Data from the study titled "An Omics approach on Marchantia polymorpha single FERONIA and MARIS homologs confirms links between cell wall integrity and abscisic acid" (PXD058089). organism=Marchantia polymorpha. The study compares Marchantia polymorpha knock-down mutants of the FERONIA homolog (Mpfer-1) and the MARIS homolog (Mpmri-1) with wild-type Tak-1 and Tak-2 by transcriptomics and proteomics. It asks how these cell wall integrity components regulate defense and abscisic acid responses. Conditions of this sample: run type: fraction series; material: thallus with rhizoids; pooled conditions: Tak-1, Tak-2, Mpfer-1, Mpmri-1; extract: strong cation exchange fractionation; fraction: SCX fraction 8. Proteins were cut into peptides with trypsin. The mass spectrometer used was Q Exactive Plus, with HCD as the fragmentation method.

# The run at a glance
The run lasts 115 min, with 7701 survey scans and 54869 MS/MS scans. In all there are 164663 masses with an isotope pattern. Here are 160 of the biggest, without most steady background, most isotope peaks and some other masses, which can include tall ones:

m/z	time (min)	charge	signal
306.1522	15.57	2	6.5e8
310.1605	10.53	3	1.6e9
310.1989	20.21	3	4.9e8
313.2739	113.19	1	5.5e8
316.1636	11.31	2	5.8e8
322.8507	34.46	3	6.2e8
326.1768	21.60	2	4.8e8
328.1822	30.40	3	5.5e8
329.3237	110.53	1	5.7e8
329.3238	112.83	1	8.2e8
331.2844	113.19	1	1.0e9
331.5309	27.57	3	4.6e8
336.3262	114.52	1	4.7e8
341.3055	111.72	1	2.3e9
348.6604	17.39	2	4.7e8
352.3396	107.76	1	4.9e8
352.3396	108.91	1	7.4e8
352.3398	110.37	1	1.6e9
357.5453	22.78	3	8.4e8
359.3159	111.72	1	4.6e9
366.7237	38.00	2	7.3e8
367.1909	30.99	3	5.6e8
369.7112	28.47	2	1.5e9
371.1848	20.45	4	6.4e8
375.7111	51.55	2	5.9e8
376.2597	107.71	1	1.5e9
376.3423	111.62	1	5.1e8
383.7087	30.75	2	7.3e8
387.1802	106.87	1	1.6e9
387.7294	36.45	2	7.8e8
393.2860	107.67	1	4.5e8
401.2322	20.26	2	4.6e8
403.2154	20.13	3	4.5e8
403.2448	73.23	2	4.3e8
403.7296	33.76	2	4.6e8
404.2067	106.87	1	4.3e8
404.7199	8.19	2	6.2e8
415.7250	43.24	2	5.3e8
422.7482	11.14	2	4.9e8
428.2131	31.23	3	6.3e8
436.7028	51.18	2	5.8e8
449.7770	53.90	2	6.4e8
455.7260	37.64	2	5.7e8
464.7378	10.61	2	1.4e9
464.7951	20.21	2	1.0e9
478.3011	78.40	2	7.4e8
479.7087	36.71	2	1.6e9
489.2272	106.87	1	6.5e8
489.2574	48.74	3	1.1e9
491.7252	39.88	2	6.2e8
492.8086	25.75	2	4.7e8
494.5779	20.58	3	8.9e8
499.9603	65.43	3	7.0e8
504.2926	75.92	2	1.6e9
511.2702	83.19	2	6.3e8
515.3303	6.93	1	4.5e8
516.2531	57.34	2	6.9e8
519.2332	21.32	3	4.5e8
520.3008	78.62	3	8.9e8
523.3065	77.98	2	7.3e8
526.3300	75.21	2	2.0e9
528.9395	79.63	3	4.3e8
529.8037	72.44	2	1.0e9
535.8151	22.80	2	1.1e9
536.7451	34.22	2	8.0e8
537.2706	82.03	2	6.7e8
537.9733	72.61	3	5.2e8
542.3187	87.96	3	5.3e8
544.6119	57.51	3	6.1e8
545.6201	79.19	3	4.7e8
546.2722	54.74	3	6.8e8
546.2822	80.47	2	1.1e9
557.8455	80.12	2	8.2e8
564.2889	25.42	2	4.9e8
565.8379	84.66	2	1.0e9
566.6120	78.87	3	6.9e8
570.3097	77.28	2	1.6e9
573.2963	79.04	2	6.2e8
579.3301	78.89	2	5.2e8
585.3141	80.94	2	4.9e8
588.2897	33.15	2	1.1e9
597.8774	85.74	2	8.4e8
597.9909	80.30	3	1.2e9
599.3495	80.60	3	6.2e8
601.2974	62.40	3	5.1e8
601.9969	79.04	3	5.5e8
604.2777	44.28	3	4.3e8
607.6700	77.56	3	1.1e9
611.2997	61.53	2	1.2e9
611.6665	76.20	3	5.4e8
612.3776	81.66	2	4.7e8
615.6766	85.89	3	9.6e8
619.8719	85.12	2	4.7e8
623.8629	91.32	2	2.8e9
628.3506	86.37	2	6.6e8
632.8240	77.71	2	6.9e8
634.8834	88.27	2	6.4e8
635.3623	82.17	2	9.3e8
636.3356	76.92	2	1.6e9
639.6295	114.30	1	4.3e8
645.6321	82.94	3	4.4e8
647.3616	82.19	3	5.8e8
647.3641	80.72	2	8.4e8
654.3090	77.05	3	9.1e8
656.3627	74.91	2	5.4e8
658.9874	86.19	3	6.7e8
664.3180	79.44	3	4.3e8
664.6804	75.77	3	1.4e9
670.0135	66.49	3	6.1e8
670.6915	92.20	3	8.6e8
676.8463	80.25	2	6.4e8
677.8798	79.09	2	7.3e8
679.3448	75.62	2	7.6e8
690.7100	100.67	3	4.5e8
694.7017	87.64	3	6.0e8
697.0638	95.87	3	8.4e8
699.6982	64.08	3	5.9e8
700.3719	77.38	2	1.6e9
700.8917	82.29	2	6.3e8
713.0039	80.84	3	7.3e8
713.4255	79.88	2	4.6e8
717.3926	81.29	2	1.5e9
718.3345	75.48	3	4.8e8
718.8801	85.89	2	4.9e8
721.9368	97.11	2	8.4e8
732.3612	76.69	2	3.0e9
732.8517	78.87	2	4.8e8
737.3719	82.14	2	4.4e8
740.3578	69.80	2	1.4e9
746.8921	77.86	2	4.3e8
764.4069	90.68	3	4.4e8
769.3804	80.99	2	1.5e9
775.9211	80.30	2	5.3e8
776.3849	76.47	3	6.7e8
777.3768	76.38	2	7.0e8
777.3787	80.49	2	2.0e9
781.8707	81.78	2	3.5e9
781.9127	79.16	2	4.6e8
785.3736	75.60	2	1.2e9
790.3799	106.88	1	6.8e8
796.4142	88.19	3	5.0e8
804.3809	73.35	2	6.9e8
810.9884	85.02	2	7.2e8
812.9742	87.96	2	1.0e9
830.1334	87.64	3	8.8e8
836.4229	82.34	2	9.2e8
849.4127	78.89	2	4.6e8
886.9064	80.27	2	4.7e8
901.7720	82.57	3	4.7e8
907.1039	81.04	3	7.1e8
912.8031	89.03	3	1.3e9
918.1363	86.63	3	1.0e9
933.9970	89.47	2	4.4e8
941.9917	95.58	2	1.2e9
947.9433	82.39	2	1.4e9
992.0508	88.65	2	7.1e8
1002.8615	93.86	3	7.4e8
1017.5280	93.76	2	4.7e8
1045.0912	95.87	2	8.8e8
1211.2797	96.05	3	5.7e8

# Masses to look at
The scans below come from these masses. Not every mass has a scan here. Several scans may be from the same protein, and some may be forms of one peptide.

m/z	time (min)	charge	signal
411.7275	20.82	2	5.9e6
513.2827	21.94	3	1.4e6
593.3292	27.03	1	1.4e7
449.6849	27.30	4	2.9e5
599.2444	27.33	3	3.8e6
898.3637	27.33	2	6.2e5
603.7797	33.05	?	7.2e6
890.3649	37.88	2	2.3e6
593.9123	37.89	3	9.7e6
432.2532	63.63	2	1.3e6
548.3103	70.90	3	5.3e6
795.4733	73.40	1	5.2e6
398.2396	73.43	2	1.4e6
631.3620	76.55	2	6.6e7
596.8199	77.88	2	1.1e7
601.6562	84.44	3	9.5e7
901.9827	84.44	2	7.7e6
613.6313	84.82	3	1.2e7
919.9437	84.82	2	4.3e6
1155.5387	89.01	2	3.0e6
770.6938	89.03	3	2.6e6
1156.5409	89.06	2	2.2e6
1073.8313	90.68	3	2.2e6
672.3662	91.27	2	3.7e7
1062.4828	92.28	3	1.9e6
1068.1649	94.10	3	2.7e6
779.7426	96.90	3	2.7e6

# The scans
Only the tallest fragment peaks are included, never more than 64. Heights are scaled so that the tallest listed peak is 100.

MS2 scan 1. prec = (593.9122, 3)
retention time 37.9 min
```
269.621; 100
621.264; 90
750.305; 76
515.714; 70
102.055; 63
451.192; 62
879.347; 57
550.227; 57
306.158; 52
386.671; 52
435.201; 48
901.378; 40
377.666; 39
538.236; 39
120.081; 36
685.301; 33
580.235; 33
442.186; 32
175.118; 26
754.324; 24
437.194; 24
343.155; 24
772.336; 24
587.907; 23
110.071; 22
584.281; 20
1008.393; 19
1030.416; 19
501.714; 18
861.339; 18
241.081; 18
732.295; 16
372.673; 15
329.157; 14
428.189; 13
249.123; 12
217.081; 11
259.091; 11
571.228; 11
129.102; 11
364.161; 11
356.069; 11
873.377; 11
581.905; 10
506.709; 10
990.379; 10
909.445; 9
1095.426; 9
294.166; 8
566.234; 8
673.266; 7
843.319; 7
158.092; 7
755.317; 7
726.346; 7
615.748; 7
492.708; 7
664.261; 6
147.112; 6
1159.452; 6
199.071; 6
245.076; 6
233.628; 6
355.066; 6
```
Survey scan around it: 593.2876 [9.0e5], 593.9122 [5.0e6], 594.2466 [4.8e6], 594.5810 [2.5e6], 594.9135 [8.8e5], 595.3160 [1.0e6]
Rank 1: HREDFSEEEADEMR
Confidence: 0.99
From: SUMO-activating enzyme subunit (AXG93_3384s1190, A0A176WH66)
Ions assigned: imm(E) at 102.06; imm(H) at 110.07; imm(F) at 120.08; y1-NH3 at 158.09; y1 at 175.12; internal SE-H2O at 199.07; internal SE at 217.08; internal EE-H2O at 241.08; internal ED at 245.08; internal EE at 259.09; b4(2+) at 269.62; b2 at 294.17; y2 at 306.16; b5(2+) at 343.16; b6-H2O(2+) at 377.67; b6(2+) at 386.67; y3 at 435.20; b7-H2O(2+) at 442.19; b7(2+) at 451.19; b8-H2O(2+) at 506.71; b8(2+) at 515.71; b4 at 538.24; y4 at 550.23; b9-H2O(2+) at 571.23; b9(2+) at 580.24; precursor-H2O(3+) at 587.91; b10(2+) at 615.75; y5 at 621.26; b11-H2O(2+) at 664.26; b11(2+) at 673.27; b5 at 685.30; y6-H2O at 732.30; y6 at 750.31; b6-H2O at 754.32; b6 at 772.34; y7-H2O at 861.34; a7 at 873.38; y7 at 879.35; b7 at 901.38; y8-H2O at 990.38; y8 at 1008.39; b8 at 1030.42; y9 at 1095.43; b9 at 1159.45

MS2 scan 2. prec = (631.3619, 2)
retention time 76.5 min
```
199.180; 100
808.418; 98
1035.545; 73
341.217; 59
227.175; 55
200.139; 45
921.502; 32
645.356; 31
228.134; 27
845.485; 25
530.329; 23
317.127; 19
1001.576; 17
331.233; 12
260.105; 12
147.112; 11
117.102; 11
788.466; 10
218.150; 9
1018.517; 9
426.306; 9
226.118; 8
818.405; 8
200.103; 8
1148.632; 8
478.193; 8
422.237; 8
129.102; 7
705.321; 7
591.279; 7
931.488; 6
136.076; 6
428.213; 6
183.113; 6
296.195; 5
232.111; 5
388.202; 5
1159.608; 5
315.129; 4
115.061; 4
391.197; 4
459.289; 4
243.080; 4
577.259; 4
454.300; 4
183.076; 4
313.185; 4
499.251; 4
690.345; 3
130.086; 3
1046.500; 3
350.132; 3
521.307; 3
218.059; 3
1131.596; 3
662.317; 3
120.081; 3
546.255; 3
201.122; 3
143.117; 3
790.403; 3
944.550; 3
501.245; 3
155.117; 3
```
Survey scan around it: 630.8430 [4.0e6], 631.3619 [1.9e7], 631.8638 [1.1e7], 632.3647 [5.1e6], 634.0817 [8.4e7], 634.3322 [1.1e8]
Rank 1: LLNIYDAQLAK
Confidence: 0.99
From: glutathione transferase (AXG93_2646s1110, A0A176W4T0)
Ions assigned: y1-H2O at 129.10; y1-NH3 at 130.09; imm(Y) at 136.08; y1 at 147.11; a2 at 199.18; internal AQ at 200.10; y2-H2O at 200.14; y2-NH3 at 201.12; y2 at 218.15; b2 at 227.18; internal LN at 228.13; internal AQL at 313.19; internal DAQ at 315.13; y3 at 331.23; b3 at 341.22; internal YDA at 350.13; internal NIY at 391.20; a4 at 426.31; internal DAQL at 428.21; b4 at 454.30; y4 at 459.29; internal YDAQ at 478.19; y5 at 530.33; y6 at 645.36; y7-H2O at 790.40; y7 at 808.42; y8 at 921.50; b8 at 931.49; y9-NH3 at 1018.52; y9 at 1035.55; y10-NH3 at 1131.60; y10 at 1148.63
Apparently also in the isolation window: VC(cam)GVGPGLVFGAK/2 at m/z 630.84, with b2 at 260.11; b3 at 317.13; y4 at 422.24; y5 at 521.31; y8 at 788.47; y9 at 845.49; y10 at 944.55; y11 at 1001.58

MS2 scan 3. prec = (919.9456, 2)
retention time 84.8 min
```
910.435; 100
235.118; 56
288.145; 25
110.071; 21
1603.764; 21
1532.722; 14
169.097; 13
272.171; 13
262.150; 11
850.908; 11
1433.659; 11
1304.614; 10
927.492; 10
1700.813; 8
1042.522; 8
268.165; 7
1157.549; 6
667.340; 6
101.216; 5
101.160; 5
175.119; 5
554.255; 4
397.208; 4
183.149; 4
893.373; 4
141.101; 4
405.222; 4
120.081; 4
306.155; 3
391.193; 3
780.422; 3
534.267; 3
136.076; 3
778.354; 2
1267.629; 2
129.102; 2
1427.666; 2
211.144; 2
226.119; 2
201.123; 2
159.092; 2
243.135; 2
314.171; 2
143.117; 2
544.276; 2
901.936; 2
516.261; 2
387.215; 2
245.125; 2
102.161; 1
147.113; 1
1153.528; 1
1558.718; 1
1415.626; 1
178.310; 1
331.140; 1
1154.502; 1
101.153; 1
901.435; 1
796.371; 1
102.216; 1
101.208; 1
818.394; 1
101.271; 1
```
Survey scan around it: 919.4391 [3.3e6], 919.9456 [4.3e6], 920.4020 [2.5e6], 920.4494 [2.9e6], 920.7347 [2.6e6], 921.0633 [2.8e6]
Rank 1: HPAVEFDDFILYESR picked at isotope +1
Confidence: 0.99
From: glutathione transferase (AXG93_2646s1110, A0A176W4T0)
Ions assigned: imm(H) at 110.07; imm(F) at 120.08; imm(Y) at 136.08; internal PA-CO at 141.10; internal PA at 169.10; y1 at 175.12; b2 at 235.12; y2-NH3 at 245.13; y2 at 262.15; internal PAV at 268.17; b3-H2O at 288.15; b3 at 306.16; b4-H2O at 387.22; y3 at 391.19; internal PAVE at 397.21; b4 at 405.22; b5-H2O at 516.26; b5 at 534.27; internal PAVEF at 544.28; y4 at 554.26; y5 at 667.34; b7-H2O at 778.35; y6 at 780.42; y14(2+) at 850.91; b8-H2O at 893.37; precursor-H2O(2+) at 910.44; y7 at 927.49; y8 at 1042.52; b10-H2O at 1153.53; y9 at 1157.55; y10 at 1304.61; y11 at 1433.66; y12 at 1532.72; b13-H2O at 1558.72; y13 at 1603.76; y14 at 1700.81

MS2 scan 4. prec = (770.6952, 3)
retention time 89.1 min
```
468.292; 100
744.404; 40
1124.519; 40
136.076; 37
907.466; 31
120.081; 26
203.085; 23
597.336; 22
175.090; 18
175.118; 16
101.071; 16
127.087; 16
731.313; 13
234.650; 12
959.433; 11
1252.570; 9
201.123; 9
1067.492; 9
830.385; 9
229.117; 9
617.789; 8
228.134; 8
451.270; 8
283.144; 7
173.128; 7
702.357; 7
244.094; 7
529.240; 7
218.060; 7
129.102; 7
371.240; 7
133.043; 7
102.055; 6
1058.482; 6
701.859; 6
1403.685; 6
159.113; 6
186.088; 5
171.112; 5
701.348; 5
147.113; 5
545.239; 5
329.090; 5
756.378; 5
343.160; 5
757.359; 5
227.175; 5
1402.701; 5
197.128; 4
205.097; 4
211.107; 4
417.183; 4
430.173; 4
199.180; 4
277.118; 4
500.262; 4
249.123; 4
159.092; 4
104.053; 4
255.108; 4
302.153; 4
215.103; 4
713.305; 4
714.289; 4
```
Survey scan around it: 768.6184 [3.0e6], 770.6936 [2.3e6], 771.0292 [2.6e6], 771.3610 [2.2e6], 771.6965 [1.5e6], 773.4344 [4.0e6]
Rank 1: AMVDQWVEVQGC(cam)YFEPPVR
Confidence: 0.99
From: glutathione transferase (AXG93_2646s1110, A0A176W4T0)
Ions assigned: imm(Q) at 101.07; imm(E) at 102.06; imm(M) at 104.05; imm(F) at 120.08; imm(C(cam)) at 133.04; imm(Y) at 136.08; imm(W) at 159.09; a2 at 175.09; y1 at 175.12; internal QG at 186.09; internal PV at 197.13; internal VE-CO at 201.12; b2 at 203.09; internal VE-H2O at 211.11; internal VD at 215.10; internal GC(cam) at 218.06; internal VQ at 228.13; internal VE at 229.12; y4(2+) at 234.65; internal DQ at 244.09; internal FE-CO at 249.12; internal FE at 277.12; b3 at 302.15; internal VDQ at 343.16; y3 at 371.24; b4 at 417.18; internal DQW at 430.17; y4-NH3 at 451.27; y4 at 468.29; internal VDQW at 529.24; b5 at 545.24; y5 at 597.34; y10-H2O(2+) at 617.79; b6-H2O at 713.31; b6-NH3 at 714.29; b6 at 731.31; y6 at 744.40; b7 at 830.39; y7 at 907.47; b8 at 959.43; y8 at 1067.49; y9 at 1124.52; y10 at 1252.57

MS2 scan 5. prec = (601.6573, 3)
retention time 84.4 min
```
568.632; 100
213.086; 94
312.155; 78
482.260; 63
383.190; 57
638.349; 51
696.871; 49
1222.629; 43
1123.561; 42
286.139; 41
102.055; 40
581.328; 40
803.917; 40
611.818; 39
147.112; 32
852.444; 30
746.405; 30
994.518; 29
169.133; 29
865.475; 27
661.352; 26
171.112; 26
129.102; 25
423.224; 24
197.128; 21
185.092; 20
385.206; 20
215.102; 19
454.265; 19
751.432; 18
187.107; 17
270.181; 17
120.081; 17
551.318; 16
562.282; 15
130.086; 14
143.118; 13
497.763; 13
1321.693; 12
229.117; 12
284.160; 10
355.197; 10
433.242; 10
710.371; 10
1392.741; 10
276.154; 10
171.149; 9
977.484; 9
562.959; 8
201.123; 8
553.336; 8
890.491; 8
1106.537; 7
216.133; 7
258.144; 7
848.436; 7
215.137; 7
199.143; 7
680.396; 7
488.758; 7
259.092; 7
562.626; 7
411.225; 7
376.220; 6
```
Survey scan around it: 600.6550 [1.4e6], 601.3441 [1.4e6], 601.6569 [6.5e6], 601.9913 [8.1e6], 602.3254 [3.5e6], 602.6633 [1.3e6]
Rank 1: VPDVAVVEENLSKFEK
Confidence: 0.99
From: glutathione transferase (AXG93_2646s1110, A0A176W4T0)
Ions assigned: imm(E) at 102.06; imm(F) at 120.08; y1-H2O at 129.10; y1-NH3 at 130.09; internal VA-CO at 143.12; y1 at 147.11; a2 at 169.13; internal VA at 171.11; internal VV-CO at 171.15; internal PD-CO at 185.09; internal DV-CO at 187.11; b2 at 197.13; internal VV at 199.14; internal LS at 201.12; internal PD at 213.09; internal DV at 215.10; internal SK at 216.13; internal VE at 229.12; y2-H2O at 258.14; internal EE at 259.09; internal VAV at 270.18; y2 at 276.15; a3 at 284.16; internal DVA at 286.14; b3 at 312.16; y6(2+) at 376.22; internal PDVA at 383.19; internal DVAV at 385.21; b4 at 411.23; y3 at 423.22; y7(2+) at 433.24; a5 at 454.27; b5 at 482.26; y8-H2O(2+) at 488.76; y8(2+) at 497.76; y4 at 551.32; a6 at 553.34; y9(2+) at 562.28; y15(3+) at 568.63; b6 at 581.33; y10(2+) at 611.82; y5 at 638.35; y11(2+) at 661.35; b7 at 680.40; y12(2+) at 696.87; y13(2+) at 746.41; y6 at 751.43; y14(2+) at 803.92; y15(2+) at 852.44; y7 at 865.48; y8-NH3 at 977.48; y8 at 994.52; y9-NH3 at 1106.54; y9 at 1123.56; y10 at 1222.63; y11 at 1321.69; y12 at 1392.74

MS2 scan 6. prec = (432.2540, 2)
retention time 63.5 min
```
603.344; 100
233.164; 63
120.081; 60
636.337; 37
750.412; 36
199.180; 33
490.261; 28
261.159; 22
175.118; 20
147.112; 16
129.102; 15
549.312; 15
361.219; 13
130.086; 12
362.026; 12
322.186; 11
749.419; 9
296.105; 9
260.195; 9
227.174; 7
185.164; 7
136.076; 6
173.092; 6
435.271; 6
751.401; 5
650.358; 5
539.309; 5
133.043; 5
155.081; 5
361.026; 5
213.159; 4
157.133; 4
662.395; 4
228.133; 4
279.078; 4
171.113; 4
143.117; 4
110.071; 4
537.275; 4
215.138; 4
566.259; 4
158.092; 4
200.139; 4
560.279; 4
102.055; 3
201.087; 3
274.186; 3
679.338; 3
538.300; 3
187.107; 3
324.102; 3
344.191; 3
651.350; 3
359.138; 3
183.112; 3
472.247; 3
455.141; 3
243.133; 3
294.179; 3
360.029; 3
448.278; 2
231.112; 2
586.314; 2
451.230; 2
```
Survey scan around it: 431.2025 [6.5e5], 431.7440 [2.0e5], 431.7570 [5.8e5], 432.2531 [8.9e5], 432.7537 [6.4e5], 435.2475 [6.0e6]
Rank 1: LFLESVR
Confidence: 0.98
From: SUMO-activating enzyme subunit (AXG93_3384s1190, A0A176WH66)
Ions assigned: imm(E) at 102.06; imm(F) at 120.08; y1-NH3 at 158.09; y1 at 175.12; internal SV at 187.11; internal LE-CO at 215.14; a2 at 233.16; internal LE at 243.13; b2 at 261.16; y2 at 274.19; y3-NH3 at 344.19; y3 at 361.22; y4-H2O at 472.25; y4 at 490.26; y5-NH3 at 586.31; y5 at 603.34; y6 at 750.41

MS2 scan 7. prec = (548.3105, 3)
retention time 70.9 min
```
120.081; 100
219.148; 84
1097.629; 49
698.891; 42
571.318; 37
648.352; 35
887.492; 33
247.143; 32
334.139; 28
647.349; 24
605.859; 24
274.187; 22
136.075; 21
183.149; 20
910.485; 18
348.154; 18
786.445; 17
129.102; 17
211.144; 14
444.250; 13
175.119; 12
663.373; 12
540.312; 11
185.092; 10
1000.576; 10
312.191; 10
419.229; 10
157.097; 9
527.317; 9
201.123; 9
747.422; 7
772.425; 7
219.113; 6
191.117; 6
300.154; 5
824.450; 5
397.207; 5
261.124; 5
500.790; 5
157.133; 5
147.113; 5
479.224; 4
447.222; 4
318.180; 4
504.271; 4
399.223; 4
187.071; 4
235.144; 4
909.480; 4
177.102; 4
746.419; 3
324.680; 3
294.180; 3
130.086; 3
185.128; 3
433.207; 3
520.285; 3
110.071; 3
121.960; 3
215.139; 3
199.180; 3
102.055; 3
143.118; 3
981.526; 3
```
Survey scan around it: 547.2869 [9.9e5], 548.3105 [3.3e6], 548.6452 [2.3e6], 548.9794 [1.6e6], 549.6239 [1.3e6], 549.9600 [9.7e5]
Rank 1: VFADIPITSKPAEVR
Confidence: 0.99
From: Large ribosomal subunit protein uL16m (RPL16, P26862)
Ions assigned: imm(E) at 102.06; imm(F) at 120.08; y1 at 175.12; internal IP-CO at 183.15; internal AD at 187.07; internal FA-CO at 191.12; internal IP at 211.14; internal IT at 215.14; internal FA at 219.11; a2 at 219.15; b2 at 247.14; y2 at 274.19; internal PIT-H2O at 294.18; internal ADI at 300.15; internal PIT at 312.19; b3 at 318.18; internal FAD at 334.14; internal ADIP at 397.21; internal PITS at 399.22; b4 at 433.21; y8(2+) at 444.25; internal FADI at 447.22; y9(2+) at 500.79; internal PITSK at 527.32; y10-H2O(2+) at 540.31; y5 at 571.32; y11(2+) at 605.86; y12(2+) at 663.37; y13(2+) at 698.89; y14(2+) at 772.43; y7 at 786.45; y8 at 887.49; y9 at 1000.58; y10 at 1097.63

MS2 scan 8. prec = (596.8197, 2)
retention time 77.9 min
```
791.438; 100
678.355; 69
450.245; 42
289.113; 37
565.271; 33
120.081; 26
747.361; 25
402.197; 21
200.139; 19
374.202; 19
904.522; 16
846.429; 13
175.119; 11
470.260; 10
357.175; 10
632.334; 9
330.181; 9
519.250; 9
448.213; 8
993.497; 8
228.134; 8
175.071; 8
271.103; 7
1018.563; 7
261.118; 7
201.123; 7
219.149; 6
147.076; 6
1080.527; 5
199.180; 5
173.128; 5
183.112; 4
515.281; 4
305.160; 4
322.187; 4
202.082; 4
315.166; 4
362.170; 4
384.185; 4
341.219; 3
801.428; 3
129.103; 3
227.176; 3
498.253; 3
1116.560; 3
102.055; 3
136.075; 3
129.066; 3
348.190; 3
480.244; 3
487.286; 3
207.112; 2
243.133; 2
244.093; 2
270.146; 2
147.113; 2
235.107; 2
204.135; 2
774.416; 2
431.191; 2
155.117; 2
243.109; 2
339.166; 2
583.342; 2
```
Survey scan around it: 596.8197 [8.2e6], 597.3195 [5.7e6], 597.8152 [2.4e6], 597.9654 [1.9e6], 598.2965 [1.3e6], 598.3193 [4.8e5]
Rank 1: SSNILLDGAFR
Confidence: 0.99
From: Uncharacterized protein (AXG93_4876s1090, A0A176WC36)
Ions assigned: imm(F) at 120.08; internal GA at 129.07; a2 at 147.08; b2 at 175.07; y1 at 175.12; internal IL-CO at 199.18; internal NI-CO at 200.14; internal SN at 202.08; internal IL at 227.18; internal NI at 228.13; internal DGA at 244.09; a3 at 261.12; b3-H2O at 271.10; b3 at 289.11; y2-NH3 at 305.16; internal SNI at 315.17; y2 at 322.19; internal NIL at 341.22; internal LDGA at 357.18; a4 at 374.20; b4-H2O at 384.19; b4 at 402.20; y4 at 450.25; a5 at 487.29; b5-NH3 at 498.25; b5 at 515.28; y5 at 565.27; y6 at 678.36; y7-NH3 at 774.42; y7 at 791.44; y8 at 904.52; y9 at 1018.56

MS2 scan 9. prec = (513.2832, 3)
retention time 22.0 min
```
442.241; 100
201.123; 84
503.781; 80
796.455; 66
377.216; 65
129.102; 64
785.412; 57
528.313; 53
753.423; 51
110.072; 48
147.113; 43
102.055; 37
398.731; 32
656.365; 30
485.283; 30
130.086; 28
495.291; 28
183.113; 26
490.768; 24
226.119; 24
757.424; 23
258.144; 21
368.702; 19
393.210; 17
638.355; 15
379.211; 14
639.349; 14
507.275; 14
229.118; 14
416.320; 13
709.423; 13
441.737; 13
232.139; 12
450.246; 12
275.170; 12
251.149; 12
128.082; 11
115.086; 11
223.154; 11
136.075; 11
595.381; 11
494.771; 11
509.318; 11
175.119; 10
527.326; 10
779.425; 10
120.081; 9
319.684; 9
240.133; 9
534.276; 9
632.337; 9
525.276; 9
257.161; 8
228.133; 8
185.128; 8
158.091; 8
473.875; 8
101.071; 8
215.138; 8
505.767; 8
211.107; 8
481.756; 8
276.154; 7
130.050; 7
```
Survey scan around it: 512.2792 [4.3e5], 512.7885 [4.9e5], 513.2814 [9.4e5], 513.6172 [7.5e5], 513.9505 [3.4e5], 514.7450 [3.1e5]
Rank 1: RKLEEEPQGPVQK
Confidence: 0.99
From: SUMO-activating enzyme subunit (AXG93_3384s1190, A0A176WH66)
Ions assigned: imm(Q) at 101.07; imm(E) at 102.06; y1-H2O at 129.10; y1-NH3 at 130.09; y1 at 147.11; y2-H2O at 257.16; y2-NH3 at 258.14; y2 at 275.17; b5-H2O(2+) at 319.68; y7-NH3(2+) at 368.70; y7(2+) at 377.22; b6(2+) at 393.21; b7(2+) at 441.74; b8(2+) at 505.77; precursor-H2O(3+) at 507.28; b4-H2O at 509.32; b9-H2O(2+) at 525.28; b4 at 527.33; y5 at 528.31; b9(2+) at 534.28; b11(2+) at 632.34; b5-H2O at 638.36; b5-NH3 at 639.35; b5 at 656.37; y7 at 753.42; a6 at 757.42; b6 at 785.41

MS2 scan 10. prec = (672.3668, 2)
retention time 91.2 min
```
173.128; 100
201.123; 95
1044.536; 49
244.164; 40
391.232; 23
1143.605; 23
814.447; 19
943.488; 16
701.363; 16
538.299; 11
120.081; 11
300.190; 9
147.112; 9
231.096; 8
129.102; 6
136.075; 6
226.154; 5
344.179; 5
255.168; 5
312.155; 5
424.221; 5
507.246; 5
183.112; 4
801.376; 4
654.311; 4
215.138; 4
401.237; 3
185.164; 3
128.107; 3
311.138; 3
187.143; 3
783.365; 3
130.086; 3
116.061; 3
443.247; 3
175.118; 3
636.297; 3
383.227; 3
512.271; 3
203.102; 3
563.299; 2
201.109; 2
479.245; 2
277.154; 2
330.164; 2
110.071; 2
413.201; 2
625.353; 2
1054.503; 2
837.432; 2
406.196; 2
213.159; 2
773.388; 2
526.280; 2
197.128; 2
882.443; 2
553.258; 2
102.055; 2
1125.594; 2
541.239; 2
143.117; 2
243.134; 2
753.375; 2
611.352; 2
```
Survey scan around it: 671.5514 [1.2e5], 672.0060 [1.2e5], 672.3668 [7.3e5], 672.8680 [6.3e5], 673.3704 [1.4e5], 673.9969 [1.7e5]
Rank 1: SLVTELYFFPK
Confidence: 0.99
From: glutathione transferase (AXG93_2646s1110, A0A176W4T0)
Ions assigned: imm(E) at 102.06; imm(F) at 120.08; y1-H2O at 129.10; y1-NH3 at 130.09; imm(Y) at 136.08; y1 at 147.11; a2 at 173.13; b2-H2O at 183.11; internal LV-CO at 185.16; b2 at 201.12; internal TE-CO at 203.10; internal LV at 213.16; internal EL-CO at 215.14; y2-H2O at 226.15; internal TE at 231.10; internal EL at 243.13; y2 at 244.16; internal LY at 277.15; b3 at 300.19; internal YF at 311.14; internal VTE-H2O at 312.16; internal VTE at 330.16; internal TEL at 344.18; b4-H2O at 383.23; y3 at 391.23; b4 at 401.24; internal ELY at 406.20; internal LYF at 424.22; internal LVTE at 443.25; internal TELY at 507.25; b5-H2O at 512.27; y4 at 538.30; y9-H2O(2+) at 563.30; b6-H2O at 625.35; y5 at 701.36; y6 at 814.45; y7 at 943.49; y8 at 1044.54; y9-H2O at 1125.59; y9 at 1143.61

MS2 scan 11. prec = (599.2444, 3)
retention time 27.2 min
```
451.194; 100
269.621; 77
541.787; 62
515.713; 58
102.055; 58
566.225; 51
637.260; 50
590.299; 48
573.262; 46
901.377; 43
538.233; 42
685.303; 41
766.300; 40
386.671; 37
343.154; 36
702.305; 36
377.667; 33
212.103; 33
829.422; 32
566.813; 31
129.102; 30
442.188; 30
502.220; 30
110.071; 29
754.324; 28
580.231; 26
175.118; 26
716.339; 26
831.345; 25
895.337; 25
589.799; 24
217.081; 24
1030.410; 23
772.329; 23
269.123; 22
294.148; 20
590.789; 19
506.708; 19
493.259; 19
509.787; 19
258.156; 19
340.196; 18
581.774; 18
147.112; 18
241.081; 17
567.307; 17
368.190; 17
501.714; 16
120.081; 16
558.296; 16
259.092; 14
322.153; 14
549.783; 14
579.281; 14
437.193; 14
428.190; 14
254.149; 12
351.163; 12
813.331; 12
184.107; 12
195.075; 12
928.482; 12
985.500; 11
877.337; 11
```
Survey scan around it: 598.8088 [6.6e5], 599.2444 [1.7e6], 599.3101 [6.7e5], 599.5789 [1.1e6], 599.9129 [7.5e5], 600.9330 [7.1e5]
Against scan 1, this peptide measures about 16.00 Da heavier. The peaks in common include that scan's b5(2+), b6, b6(2+), b7, b8, b8(2+), b9(2+) and y1. Shifted by that mass: that scan's y2 to 322.15, y3 to 451.19, y4 to 566.23, y5 to 637.26, y6 to 766.30.
Rank 1: HREDFSEEEADEM(ox)R
Confidence: 0.99
From: SUMO-activating enzyme subunit (AXG93_3384s1190, A0A176WH66)
Ions assigned: imm(E) at 102.06; imm(H) at 110.07; imm(F) at 120.08; y1 at 175.12; internal SE at 217.08; internal EE-H2O at 241.08; y2-CH4SO at 258.16; internal EE at 259.09; b4(2+) at 269.62; y2 at 322.15; b5(2+) at 343.15; b6-H2O(2+) at 377.67; b6(2+) at 386.67; b7-H2O(2+) at 442.19; y3 at 451.19; y4-CH4SO at 502.22; b8-H2O(2+) at 506.71; b8(2+) at 515.71; b4 at 538.23; y4 at 566.23; y5-CH4SO at 573.26; b9(2+) at 580.23; y5 at 637.26; b5 at 685.30; y6-CH4SO at 702.31; b6-H2O at 754.32; y6 at 766.30; b6 at 772.33; y7-CH4SO at 831.35; y7-H2O at 877.34; y7 at 895.34; b7 at 901.38; b8 at 1030.41
Apparently also in the isolation window: NPGVIHDAVM(ox)K/2 at m/z 598.81, with y1 at 147.11; b2 at 212.10; b3 at 269.12; y2 at 294.15; b4 at 368.19; y5 at 579.28; y6 at 716.34; y7 at 829.42; y8 at 928.48

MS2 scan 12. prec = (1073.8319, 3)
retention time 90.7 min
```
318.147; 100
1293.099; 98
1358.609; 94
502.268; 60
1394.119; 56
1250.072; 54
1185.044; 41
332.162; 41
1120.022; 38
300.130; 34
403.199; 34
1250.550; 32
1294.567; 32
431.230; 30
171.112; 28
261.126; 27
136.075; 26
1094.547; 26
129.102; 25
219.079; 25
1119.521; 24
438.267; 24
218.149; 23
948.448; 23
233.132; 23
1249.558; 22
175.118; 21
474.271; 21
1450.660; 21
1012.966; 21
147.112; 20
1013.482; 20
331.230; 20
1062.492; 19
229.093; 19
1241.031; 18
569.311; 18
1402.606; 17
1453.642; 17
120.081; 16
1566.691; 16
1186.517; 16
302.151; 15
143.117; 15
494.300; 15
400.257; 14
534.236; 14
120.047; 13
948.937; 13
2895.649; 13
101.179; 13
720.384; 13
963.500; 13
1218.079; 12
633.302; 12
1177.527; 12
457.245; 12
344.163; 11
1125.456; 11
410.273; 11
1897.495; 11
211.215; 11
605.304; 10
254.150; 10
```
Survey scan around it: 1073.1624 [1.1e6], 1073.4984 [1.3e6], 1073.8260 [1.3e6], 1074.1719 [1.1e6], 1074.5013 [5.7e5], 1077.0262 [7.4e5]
Rank 1: VAM(ox)LAMSEMNVESEIIEDDMRSPEYLAK picked at isotope +2
Confidence: 0.99
From: glutathione transferase (AXG93_2646s1110, A0A176W4T0)
Ions assigned: y1-H2O at 129.10; imm(Y) at 136.08; a2 at 143.12; y1 at 147.11; b2 at 171.11; y2 at 218.15; internal AM(ox) at 219.08; internal M(ox)L-CO at 233.13; b3-CH4SO at 254.15; internal M(ox)L at 261.13; b3-H2O at 300.13; b3 at 318.15; y3 at 331.23; internal AM(ox)L at 332.16; internal AM(ox)LA at 403.20; b4 at 431.23; b5-CH4SO at 438.27; a5 at 474.27; y4 at 494.30; b5 at 502.27; b6-CH4SO at 569.31; y10(2+) at 605.30; b6 at 633.30; y6 at 720.38; y16(2+) at 948.45; y8 at 963.50; y17(2+) at 1012.97; y18(2+) at 1062.49; y9 at 1094.55; y19(2+) at 1119.52; y19(2+) 13C at 1120.02; y20(2+) at 1185.04; b22-NH3(2+) at 1241.03; b22(2+) at 1249.56; y22(2+) at 1293.10; y23(2+) at 1358.61; y24(2+) at 1394.12; y25(2+) at 1450.66; y12 at 1453.64

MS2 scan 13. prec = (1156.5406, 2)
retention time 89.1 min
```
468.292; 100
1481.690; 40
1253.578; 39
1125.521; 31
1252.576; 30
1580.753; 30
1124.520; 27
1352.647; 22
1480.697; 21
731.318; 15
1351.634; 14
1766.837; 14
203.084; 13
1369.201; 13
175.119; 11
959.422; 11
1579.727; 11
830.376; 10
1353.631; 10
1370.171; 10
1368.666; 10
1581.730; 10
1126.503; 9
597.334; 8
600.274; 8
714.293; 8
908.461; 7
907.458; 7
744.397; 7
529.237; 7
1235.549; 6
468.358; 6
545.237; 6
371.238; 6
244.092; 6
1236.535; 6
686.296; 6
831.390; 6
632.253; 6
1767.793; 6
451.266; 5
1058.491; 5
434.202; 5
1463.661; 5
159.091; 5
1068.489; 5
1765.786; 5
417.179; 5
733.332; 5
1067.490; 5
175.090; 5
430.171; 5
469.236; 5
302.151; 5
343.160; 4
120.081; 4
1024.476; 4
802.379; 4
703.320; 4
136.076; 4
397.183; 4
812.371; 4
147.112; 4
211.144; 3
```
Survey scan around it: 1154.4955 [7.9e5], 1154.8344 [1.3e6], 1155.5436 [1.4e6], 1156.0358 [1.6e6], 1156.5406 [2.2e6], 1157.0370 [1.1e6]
Rank 1: AMVDQWVEVQGC(cam)YFEPPVR picked at isotope +2
Confidence: 0.90
Runners-up: AMVDQWVEVQ(deam)GC(cam)YFEPPVR picked at isotope +1 [0.05]
Deamidation and a 13C precursor both add about 1 Da.
From: glutathione transferase (AXG93_2646s1110, A0A176W4T0)
Ions assigned for the first candidate: imm(F) at 120.08; imm(Y) at 136.08; imm(W) at 159.09; a2 at 175.09; y1 at 175.12; b2 at 203.08; internal DQ at 244.09; b3 at 302.15; internal VDQ at 343.16; y3 at 371.24; b4 at 417.18; internal DQW at 430.17; y4-NH3 at 451.27; y4 at 468.29; internal VDQW at 529.24; b5 at 545.24; y5 at 597.33; a6 at 703.32; b6-NH3 at 714.29; b6 at 731.32; y6 at 744.40; b7-H2O at 812.37; b7 at 830.38; y7 at 907.46; y7 13C at 908.46; b8 at 959.42; b9 at 1058.49; y8 at 1067.49; y8 13C at 1068.49; y9 at 1124.52; y9 13C at 1125.52; y10-NH3 at 1235.55; y10 at 1252.58; y10 13C at 1253.58; y11 at 1351.63; y11 13C at 1352.65; y12-NH3 at 1463.66; y12 at 1480.70; y12 13C at 1481.69; y13 at 1579.73

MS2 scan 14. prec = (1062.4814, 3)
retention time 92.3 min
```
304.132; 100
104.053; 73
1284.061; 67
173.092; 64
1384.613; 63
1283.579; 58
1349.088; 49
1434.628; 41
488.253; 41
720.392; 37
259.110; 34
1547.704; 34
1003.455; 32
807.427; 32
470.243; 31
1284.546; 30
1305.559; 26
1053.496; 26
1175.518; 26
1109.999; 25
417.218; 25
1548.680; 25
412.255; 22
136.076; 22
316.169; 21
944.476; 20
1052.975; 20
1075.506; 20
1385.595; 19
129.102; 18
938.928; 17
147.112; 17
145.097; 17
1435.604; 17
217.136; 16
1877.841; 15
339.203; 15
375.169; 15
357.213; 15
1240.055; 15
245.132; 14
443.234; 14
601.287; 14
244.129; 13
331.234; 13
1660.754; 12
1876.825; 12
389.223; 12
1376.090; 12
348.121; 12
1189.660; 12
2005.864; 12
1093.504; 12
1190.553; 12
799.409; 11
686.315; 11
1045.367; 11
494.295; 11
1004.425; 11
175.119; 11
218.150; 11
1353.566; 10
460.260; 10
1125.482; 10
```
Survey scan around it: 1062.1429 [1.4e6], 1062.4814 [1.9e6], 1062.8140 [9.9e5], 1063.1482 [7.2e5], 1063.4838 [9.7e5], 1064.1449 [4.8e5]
Rank 1: TAMLAMSEMNVESEIIEDDMHSPEYLAK picked at isotope +1
Confidence: 0.99
From: a variant or close relative of glutathione transferase (AXG93_2646s1110, A0A176W4T0)
Ions assigned: imm(M) at 104.05; y1-H2O at 129.10; imm(Y) at 136.08; a2 at 145.10; y1 at 147.11; b2 at 173.09; internal ML-CO at 217.14; y2 at 218.15; internal ML at 245.13; b3 at 304.13; internal AML at 316.17; y3 at 331.23; internal MSE at 348.12; a4 at 389.22; b4 at 417.22; a5 at 460.26; b5-H2O at 470.24; b5 at 488.25; y4 at 494.30; b6-H2O at 601.29; y6 at 720.39; y7 at 807.43; y16(2+) at 938.93; y8 at 944.48; y17(2+) at 1003.46; y18(2+) at 1052.98; y9 at 1075.51; y19(2+) at 1110.00; y20(2+) at 1175.52; y10 at 1190.55; y21(2+) at 1240.06; y22(2+) at 1283.58; y11 at 1305.56; y23(2+) at 1349.09; y24-NH3(2+) at 1376.09; y24(2+) at 1384.61; y12 at 1434.63; y13 at 1547.70

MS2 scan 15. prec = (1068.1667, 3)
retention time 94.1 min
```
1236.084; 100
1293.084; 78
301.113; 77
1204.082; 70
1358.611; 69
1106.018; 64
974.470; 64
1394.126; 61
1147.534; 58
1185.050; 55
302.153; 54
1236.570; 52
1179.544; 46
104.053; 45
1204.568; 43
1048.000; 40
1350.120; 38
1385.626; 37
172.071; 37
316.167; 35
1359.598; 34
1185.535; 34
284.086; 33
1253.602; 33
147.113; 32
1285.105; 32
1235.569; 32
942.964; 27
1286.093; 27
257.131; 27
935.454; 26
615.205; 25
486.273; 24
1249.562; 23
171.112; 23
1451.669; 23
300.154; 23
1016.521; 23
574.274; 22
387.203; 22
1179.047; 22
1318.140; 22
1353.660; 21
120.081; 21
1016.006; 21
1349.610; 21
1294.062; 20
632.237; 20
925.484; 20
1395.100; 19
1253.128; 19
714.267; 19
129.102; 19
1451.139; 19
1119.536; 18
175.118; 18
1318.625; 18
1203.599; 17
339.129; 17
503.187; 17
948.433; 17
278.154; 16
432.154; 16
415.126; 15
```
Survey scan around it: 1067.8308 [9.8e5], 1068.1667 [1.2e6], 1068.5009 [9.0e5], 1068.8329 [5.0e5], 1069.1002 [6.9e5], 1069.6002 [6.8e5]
Rank 1: VAMLAMSEMNVESEIIEDDMRSPEYLAK picked at isotope +1
Confidence: 0.90
From: glutathione transferase (AXG93_2646s1110, A0A176W4T0)
Ions assigned: imm(M) at 104.05; y1-H2O at 129.10; y1 at 147.11; b2 at 171.11; b3 at 302.15; internal AML at 316.17; internal AMLA at 387.20; b5 at 486.27; y19(2+) at 1119.54; y20(2+) at 1185.05; y21(2+) at 1249.56; y22(2+) at 1293.08; y23-H2O(2+) at 1349.61; y23-H2O(2+) 13C at 1350.12; y23(2+) at 1358.61; y24-NH3(2+) at 1385.63; y24(2+) at 1394.13

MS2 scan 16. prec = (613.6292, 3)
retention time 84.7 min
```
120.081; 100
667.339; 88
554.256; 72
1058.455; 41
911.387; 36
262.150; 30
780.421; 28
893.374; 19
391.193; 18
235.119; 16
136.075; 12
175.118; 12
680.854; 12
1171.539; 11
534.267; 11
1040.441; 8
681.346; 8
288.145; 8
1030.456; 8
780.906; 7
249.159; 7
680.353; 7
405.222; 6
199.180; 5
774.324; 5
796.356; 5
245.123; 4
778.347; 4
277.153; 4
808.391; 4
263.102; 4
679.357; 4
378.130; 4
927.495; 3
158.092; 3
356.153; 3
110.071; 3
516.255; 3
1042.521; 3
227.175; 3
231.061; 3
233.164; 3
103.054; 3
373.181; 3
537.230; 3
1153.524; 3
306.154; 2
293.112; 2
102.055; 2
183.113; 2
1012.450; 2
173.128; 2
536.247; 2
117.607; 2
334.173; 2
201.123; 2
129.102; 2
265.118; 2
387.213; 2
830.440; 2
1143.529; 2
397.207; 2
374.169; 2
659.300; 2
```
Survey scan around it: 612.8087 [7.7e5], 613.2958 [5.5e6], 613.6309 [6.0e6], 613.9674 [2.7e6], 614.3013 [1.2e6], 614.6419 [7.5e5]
Rank 1: HPAVEFDDFILYESR picked at isotope +1
Confidence: 0.99
From: glutathione transferase (AXG93_2646s1110, A0A176W4T0)
Ions assigned: imm(E) at 102.06; imm(H) at 110.07; imm(F) at 120.08; imm(Y) at 136.08; y1-NH3 at 158.09; y1 at 175.12; internal IL-CO at 199.18; internal IL at 227.18; internal DD at 231.06; b2 at 235.12; y2-NH3 at 245.12; internal LY-CO at 249.16; y2 at 262.15; internal FD at 263.10; internal YE-CO at 265.12; internal LY at 277.15; b3-H2O at 288.15; internal YE at 293.11; b3 at 306.15; y5(2+) at 334.17; y3-H2O at 373.18; y3-NH3 at 374.17; internal FDD at 378.13; b4-H2O at 387.21; y3 at 391.19; internal PAVE at 397.21; b4 at 405.22; b5-H2O at 516.26; b5 at 534.27; y4-H2O at 536.25; y4-NH3 at 537.23; y4 at 554.26; internal PAVEFD at 659.30; y5 at 667.34; b7-H2O at 778.35; y6 at 780.42; b7 at 796.36; b8-H2O at 893.37; b8 at 911.39; y7 at 927.50; a9 at 1030.46; b9-H2O at 1040.44; y8 at 1042.52; b9 at 1058.46; b10-H2O at 1153.52; b10 at 1171.54

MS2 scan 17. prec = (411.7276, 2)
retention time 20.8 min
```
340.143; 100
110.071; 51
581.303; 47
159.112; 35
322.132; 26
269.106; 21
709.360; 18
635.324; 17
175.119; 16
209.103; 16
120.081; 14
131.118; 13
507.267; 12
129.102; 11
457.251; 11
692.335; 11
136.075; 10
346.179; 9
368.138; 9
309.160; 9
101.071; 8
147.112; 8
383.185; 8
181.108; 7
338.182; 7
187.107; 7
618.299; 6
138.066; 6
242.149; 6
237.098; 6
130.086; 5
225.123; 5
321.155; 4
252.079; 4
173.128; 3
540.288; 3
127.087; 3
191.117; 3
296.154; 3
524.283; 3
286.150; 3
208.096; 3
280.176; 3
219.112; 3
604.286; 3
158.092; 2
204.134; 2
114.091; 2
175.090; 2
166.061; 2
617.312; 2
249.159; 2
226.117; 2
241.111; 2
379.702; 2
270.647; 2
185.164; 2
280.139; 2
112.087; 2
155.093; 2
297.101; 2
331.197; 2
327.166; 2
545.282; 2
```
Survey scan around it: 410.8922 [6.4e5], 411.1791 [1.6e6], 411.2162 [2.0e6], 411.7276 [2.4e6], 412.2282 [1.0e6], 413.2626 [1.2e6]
Rank 1: IQGSVYR
Confidence: 0.99
From: Uncharacterized protein (AXG93_4876s1090, A0A176WC36)
Ions assigned: imm(Q) at 101.07; imm(R-NH3) at 112.09; imm(Y) at 136.08; y1-NH3 at 158.09; y1 at 175.12; b2-NH3 at 225.12; b2 at 242.15; y2-NH3 at 321.16; y2 at 338.18; y6-H2O(2+) at 346.18; y4 at 524.28; y5 at 581.30; y6-NH3 at 692.34; y6 at 709.36

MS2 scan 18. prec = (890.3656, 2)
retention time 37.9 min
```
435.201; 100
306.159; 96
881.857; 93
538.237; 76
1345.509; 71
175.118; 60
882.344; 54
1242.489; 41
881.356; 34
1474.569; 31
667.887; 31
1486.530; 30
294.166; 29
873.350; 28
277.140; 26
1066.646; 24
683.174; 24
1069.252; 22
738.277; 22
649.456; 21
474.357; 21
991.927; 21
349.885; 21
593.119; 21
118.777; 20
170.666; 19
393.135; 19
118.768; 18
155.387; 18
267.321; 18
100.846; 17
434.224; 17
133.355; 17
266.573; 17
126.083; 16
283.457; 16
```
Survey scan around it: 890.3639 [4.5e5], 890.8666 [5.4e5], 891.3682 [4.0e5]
The same neutral mass as scan 1, in a different charge state and at about the same time. The peaks in common include that scan's b2, b4, y1, y2 and y3.
Rank 1: HREDFSEEEADEMR
Confidence: 0.90
From: SUMO-activating enzyme subunit (AXG93_3384s1190, A0A176WH66)
Ions assigned: y1 at 175.12; b2-NH3 at 277.14; b2 at 294.17; y2 at 306.16; y3 at 435.20; b4 at 538.24; precursor-H2O(2+) at 881.36; precursor-NH3(2+) at 881.86; y10 at 1242.49; b12 at 1474.57

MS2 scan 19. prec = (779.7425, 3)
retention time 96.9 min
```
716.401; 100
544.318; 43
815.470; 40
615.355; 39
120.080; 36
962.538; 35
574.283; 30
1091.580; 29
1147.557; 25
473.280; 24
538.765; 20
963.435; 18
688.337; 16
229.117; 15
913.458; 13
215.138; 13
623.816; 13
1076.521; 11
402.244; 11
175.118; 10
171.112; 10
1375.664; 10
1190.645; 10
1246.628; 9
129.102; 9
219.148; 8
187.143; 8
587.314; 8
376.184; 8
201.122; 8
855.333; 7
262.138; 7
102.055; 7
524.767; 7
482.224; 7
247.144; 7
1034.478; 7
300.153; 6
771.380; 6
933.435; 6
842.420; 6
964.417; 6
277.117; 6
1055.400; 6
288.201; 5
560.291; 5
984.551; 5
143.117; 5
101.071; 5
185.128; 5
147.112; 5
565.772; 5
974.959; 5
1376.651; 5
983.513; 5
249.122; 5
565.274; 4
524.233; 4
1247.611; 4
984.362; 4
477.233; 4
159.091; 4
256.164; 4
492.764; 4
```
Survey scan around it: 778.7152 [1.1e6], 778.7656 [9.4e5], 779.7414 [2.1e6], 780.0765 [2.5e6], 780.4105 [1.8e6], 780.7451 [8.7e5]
Rank 1: LTFDKDDQLAVEFVTAAANLR
Confidence: 0.99
From: SUMO-activating enzyme subunit (AXG93_3384s1190, A0A176WH66)
Ions assigned: imm(Q) at 101.07; imm(E) at 102.06; imm(F) at 120.08; internal AV-CO at 143.12; internal AV at 171.11; y1 at 175.12; internal LA at 185.13; a2 at 187.14; internal VT at 201.12; b2 at 215.14; internal FV-CO at 219.15; internal VE at 229.12; internal FV at 247.14; internal TF at 249.12; internal EF at 277.12; y2 at 288.20; internal AVE at 300.15; internal VEF at 376.18; y3 at 402.24; y4 at 473.28; b4 at 477.23; b8(2+) at 482.22; b9(2+) at 538.77; y5 at 544.32; b10-H2O(2+) at 565.27; b10-NH3(2+) at 565.77; b10(2+) at 574.28; b5-H2O at 587.31; y6 at 615.36; b11(2+) at 623.82; b12(2+) at 688.34; y7 at 716.40; y8 at 815.47; y9 at 962.54; b8 at 963.44; b9 at 1076.52; y10 at 1091.58; b10 at 1147.56; y11 at 1190.65; b11 at 1246.63; b12 at 1375.66
Apparently also in the isolation window: KIEDAVDAAIQWLDHNQLAESDEFDDK/4 at m/z 779.62, with y1 at 147.11; y2 at 262.14; y4 at 524.23; b7 at 771.38; b8 at 842.42; y7 at 855.33; b9 at 913.46

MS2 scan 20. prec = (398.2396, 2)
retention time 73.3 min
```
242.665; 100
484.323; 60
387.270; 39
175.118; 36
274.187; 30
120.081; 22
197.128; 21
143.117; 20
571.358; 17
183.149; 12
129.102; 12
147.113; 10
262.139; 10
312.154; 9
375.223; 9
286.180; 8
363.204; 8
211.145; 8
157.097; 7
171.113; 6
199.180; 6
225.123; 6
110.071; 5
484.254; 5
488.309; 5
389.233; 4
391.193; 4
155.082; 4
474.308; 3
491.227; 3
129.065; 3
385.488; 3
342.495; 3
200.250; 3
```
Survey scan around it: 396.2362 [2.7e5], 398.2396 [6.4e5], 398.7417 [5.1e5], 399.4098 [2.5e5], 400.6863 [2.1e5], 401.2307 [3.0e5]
Rank 1: (pyro)-QLSPLVR
Confidence: 0.99
From: glutathione transferase (AXG93_2646s1110, A0A176W4T0)
Ions assigned: y1 at 175.12; internal PL-CO at 183.15; a2 at 197.13; internal PL at 211.15; b2 at 225.12; y4(2+) at 242.67; y2 at 274.19; y5(2+) at 286.18; b3 at 312.15; y3 at 387.27; precursor-H2O(2+) at 389.23; b4-H2O at 391.19; y4 at 484.32; y5 at 571.36

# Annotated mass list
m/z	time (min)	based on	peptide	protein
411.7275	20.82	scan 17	IQGSVYR	Uncharacterized protein (A0A176WC36)
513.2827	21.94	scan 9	RKLEEEPQGPVQK	SUMO-activating enzyme subunit (A0A176WH66)
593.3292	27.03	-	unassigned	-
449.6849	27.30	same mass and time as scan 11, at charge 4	HREDFSEEEADEM(ox)R	SUMO-activating enzyme subunit (A0A176WH66)
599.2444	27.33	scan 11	HREDFSEEEADEM(ox)R	SUMO-activating enzyme subunit (A0A176WH66)
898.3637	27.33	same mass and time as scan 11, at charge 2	HREDFSEEEADEM(ox)R	SUMO-activating enzyme subunit (A0A176WH66)
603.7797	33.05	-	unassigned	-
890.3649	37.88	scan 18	HREDFSEEEADEMR	SUMO-activating enzyme subunit (A0A176WH66)
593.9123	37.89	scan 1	HREDFSEEEADEMR	SUMO-activating enzyme subunit (A0A176WH66)
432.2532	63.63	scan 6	LFLESVR	SUMO-activating enzyme subunit (A0A176WH66)
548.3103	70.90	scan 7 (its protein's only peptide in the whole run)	VFADIPITSKPAEVR	RPL16 (rests on one peptide)
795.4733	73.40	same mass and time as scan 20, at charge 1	(pyro)-QLSPLVR	glutathione transferase (A0A176W4T0)
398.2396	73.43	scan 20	(pyro)-QLSPLVR	glutathione transferase (A0A176W4T0)
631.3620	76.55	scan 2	LLNIYDAQLAK	glutathione transferase (A0A176W4T0)
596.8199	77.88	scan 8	SSNILLDGAFR	Uncharacterized protein (A0A176WC36)
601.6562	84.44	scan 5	VPDVAVVEENLSKFEK	glutathione transferase (A0A176W4T0)
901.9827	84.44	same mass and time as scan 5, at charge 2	VPDVAVVEENLSKFEK	glutathione transferase (A0A176W4T0)
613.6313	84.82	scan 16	HPAVEFDDFILYESR picked at isotope +1	glutathione transferase (A0A176W4T0)
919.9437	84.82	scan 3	HPAVEFDDFILYESR picked at isotope +1	glutathione transferase (A0A176W4T0)
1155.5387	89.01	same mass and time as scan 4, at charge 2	AMVDQWVEVQGC(cam)YFEPPVR	glutathione transferase (A0A176W4T0)
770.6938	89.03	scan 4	AMVDQWVEVQGC(cam)YFEPPVR	glutathione transferase (A0A176W4T0)
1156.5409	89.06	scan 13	AMVDQWVEVQGC(cam)YFEPPVR picked at isotope +2	glutathione transferase (A0A176W4T0)
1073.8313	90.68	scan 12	VAM(ox)LAMSEMNVESEIIEDDMRSPEYLAK picked at isotope +2	glutathione transferase (A0A176W4T0)
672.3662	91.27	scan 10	SLVTELYFFPK	glutathione transferase (A0A176W4T0)
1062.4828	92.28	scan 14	TAMLAMSEMNVESEIIEDDMHSPEYLAK picked at isotope +1	a variant or close relative of glutathione transferase (A0A176W4T0)
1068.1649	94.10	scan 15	VAMLAMSEMNVESEIIEDDMRSPEYLAK picked at isotope +1	glutathione transferase (A0A176W4T0)
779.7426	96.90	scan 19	LTFDKDDQLAVEFVTAAANLR	SUMO-activating enzyme subunit (A0A176WH66)

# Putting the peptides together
- Scans 1, 6, 9, 11, 18 and 19: 4 peptides of SUMO-activating enzyme subunit (AXG93_3384s1190, A0A176WH66). These scans cover residues 321-327, 340-360, 537-550 and 599-611 of its 615 residues.
- Scans 2, 3, 4, 5, 10, 12, 13, 14, 15, 16 and 20: 8 peptides of glutathione transferase (AXG93_2646s1110, A0A176W4T0) or of its close relatives.
- Scans 8 and 17: 2 peptides of Uncharacterized protein (AXG93_4876s1090, A0A176WC36). These scans cover residues 373-379 and 493-503 of its 718 residues.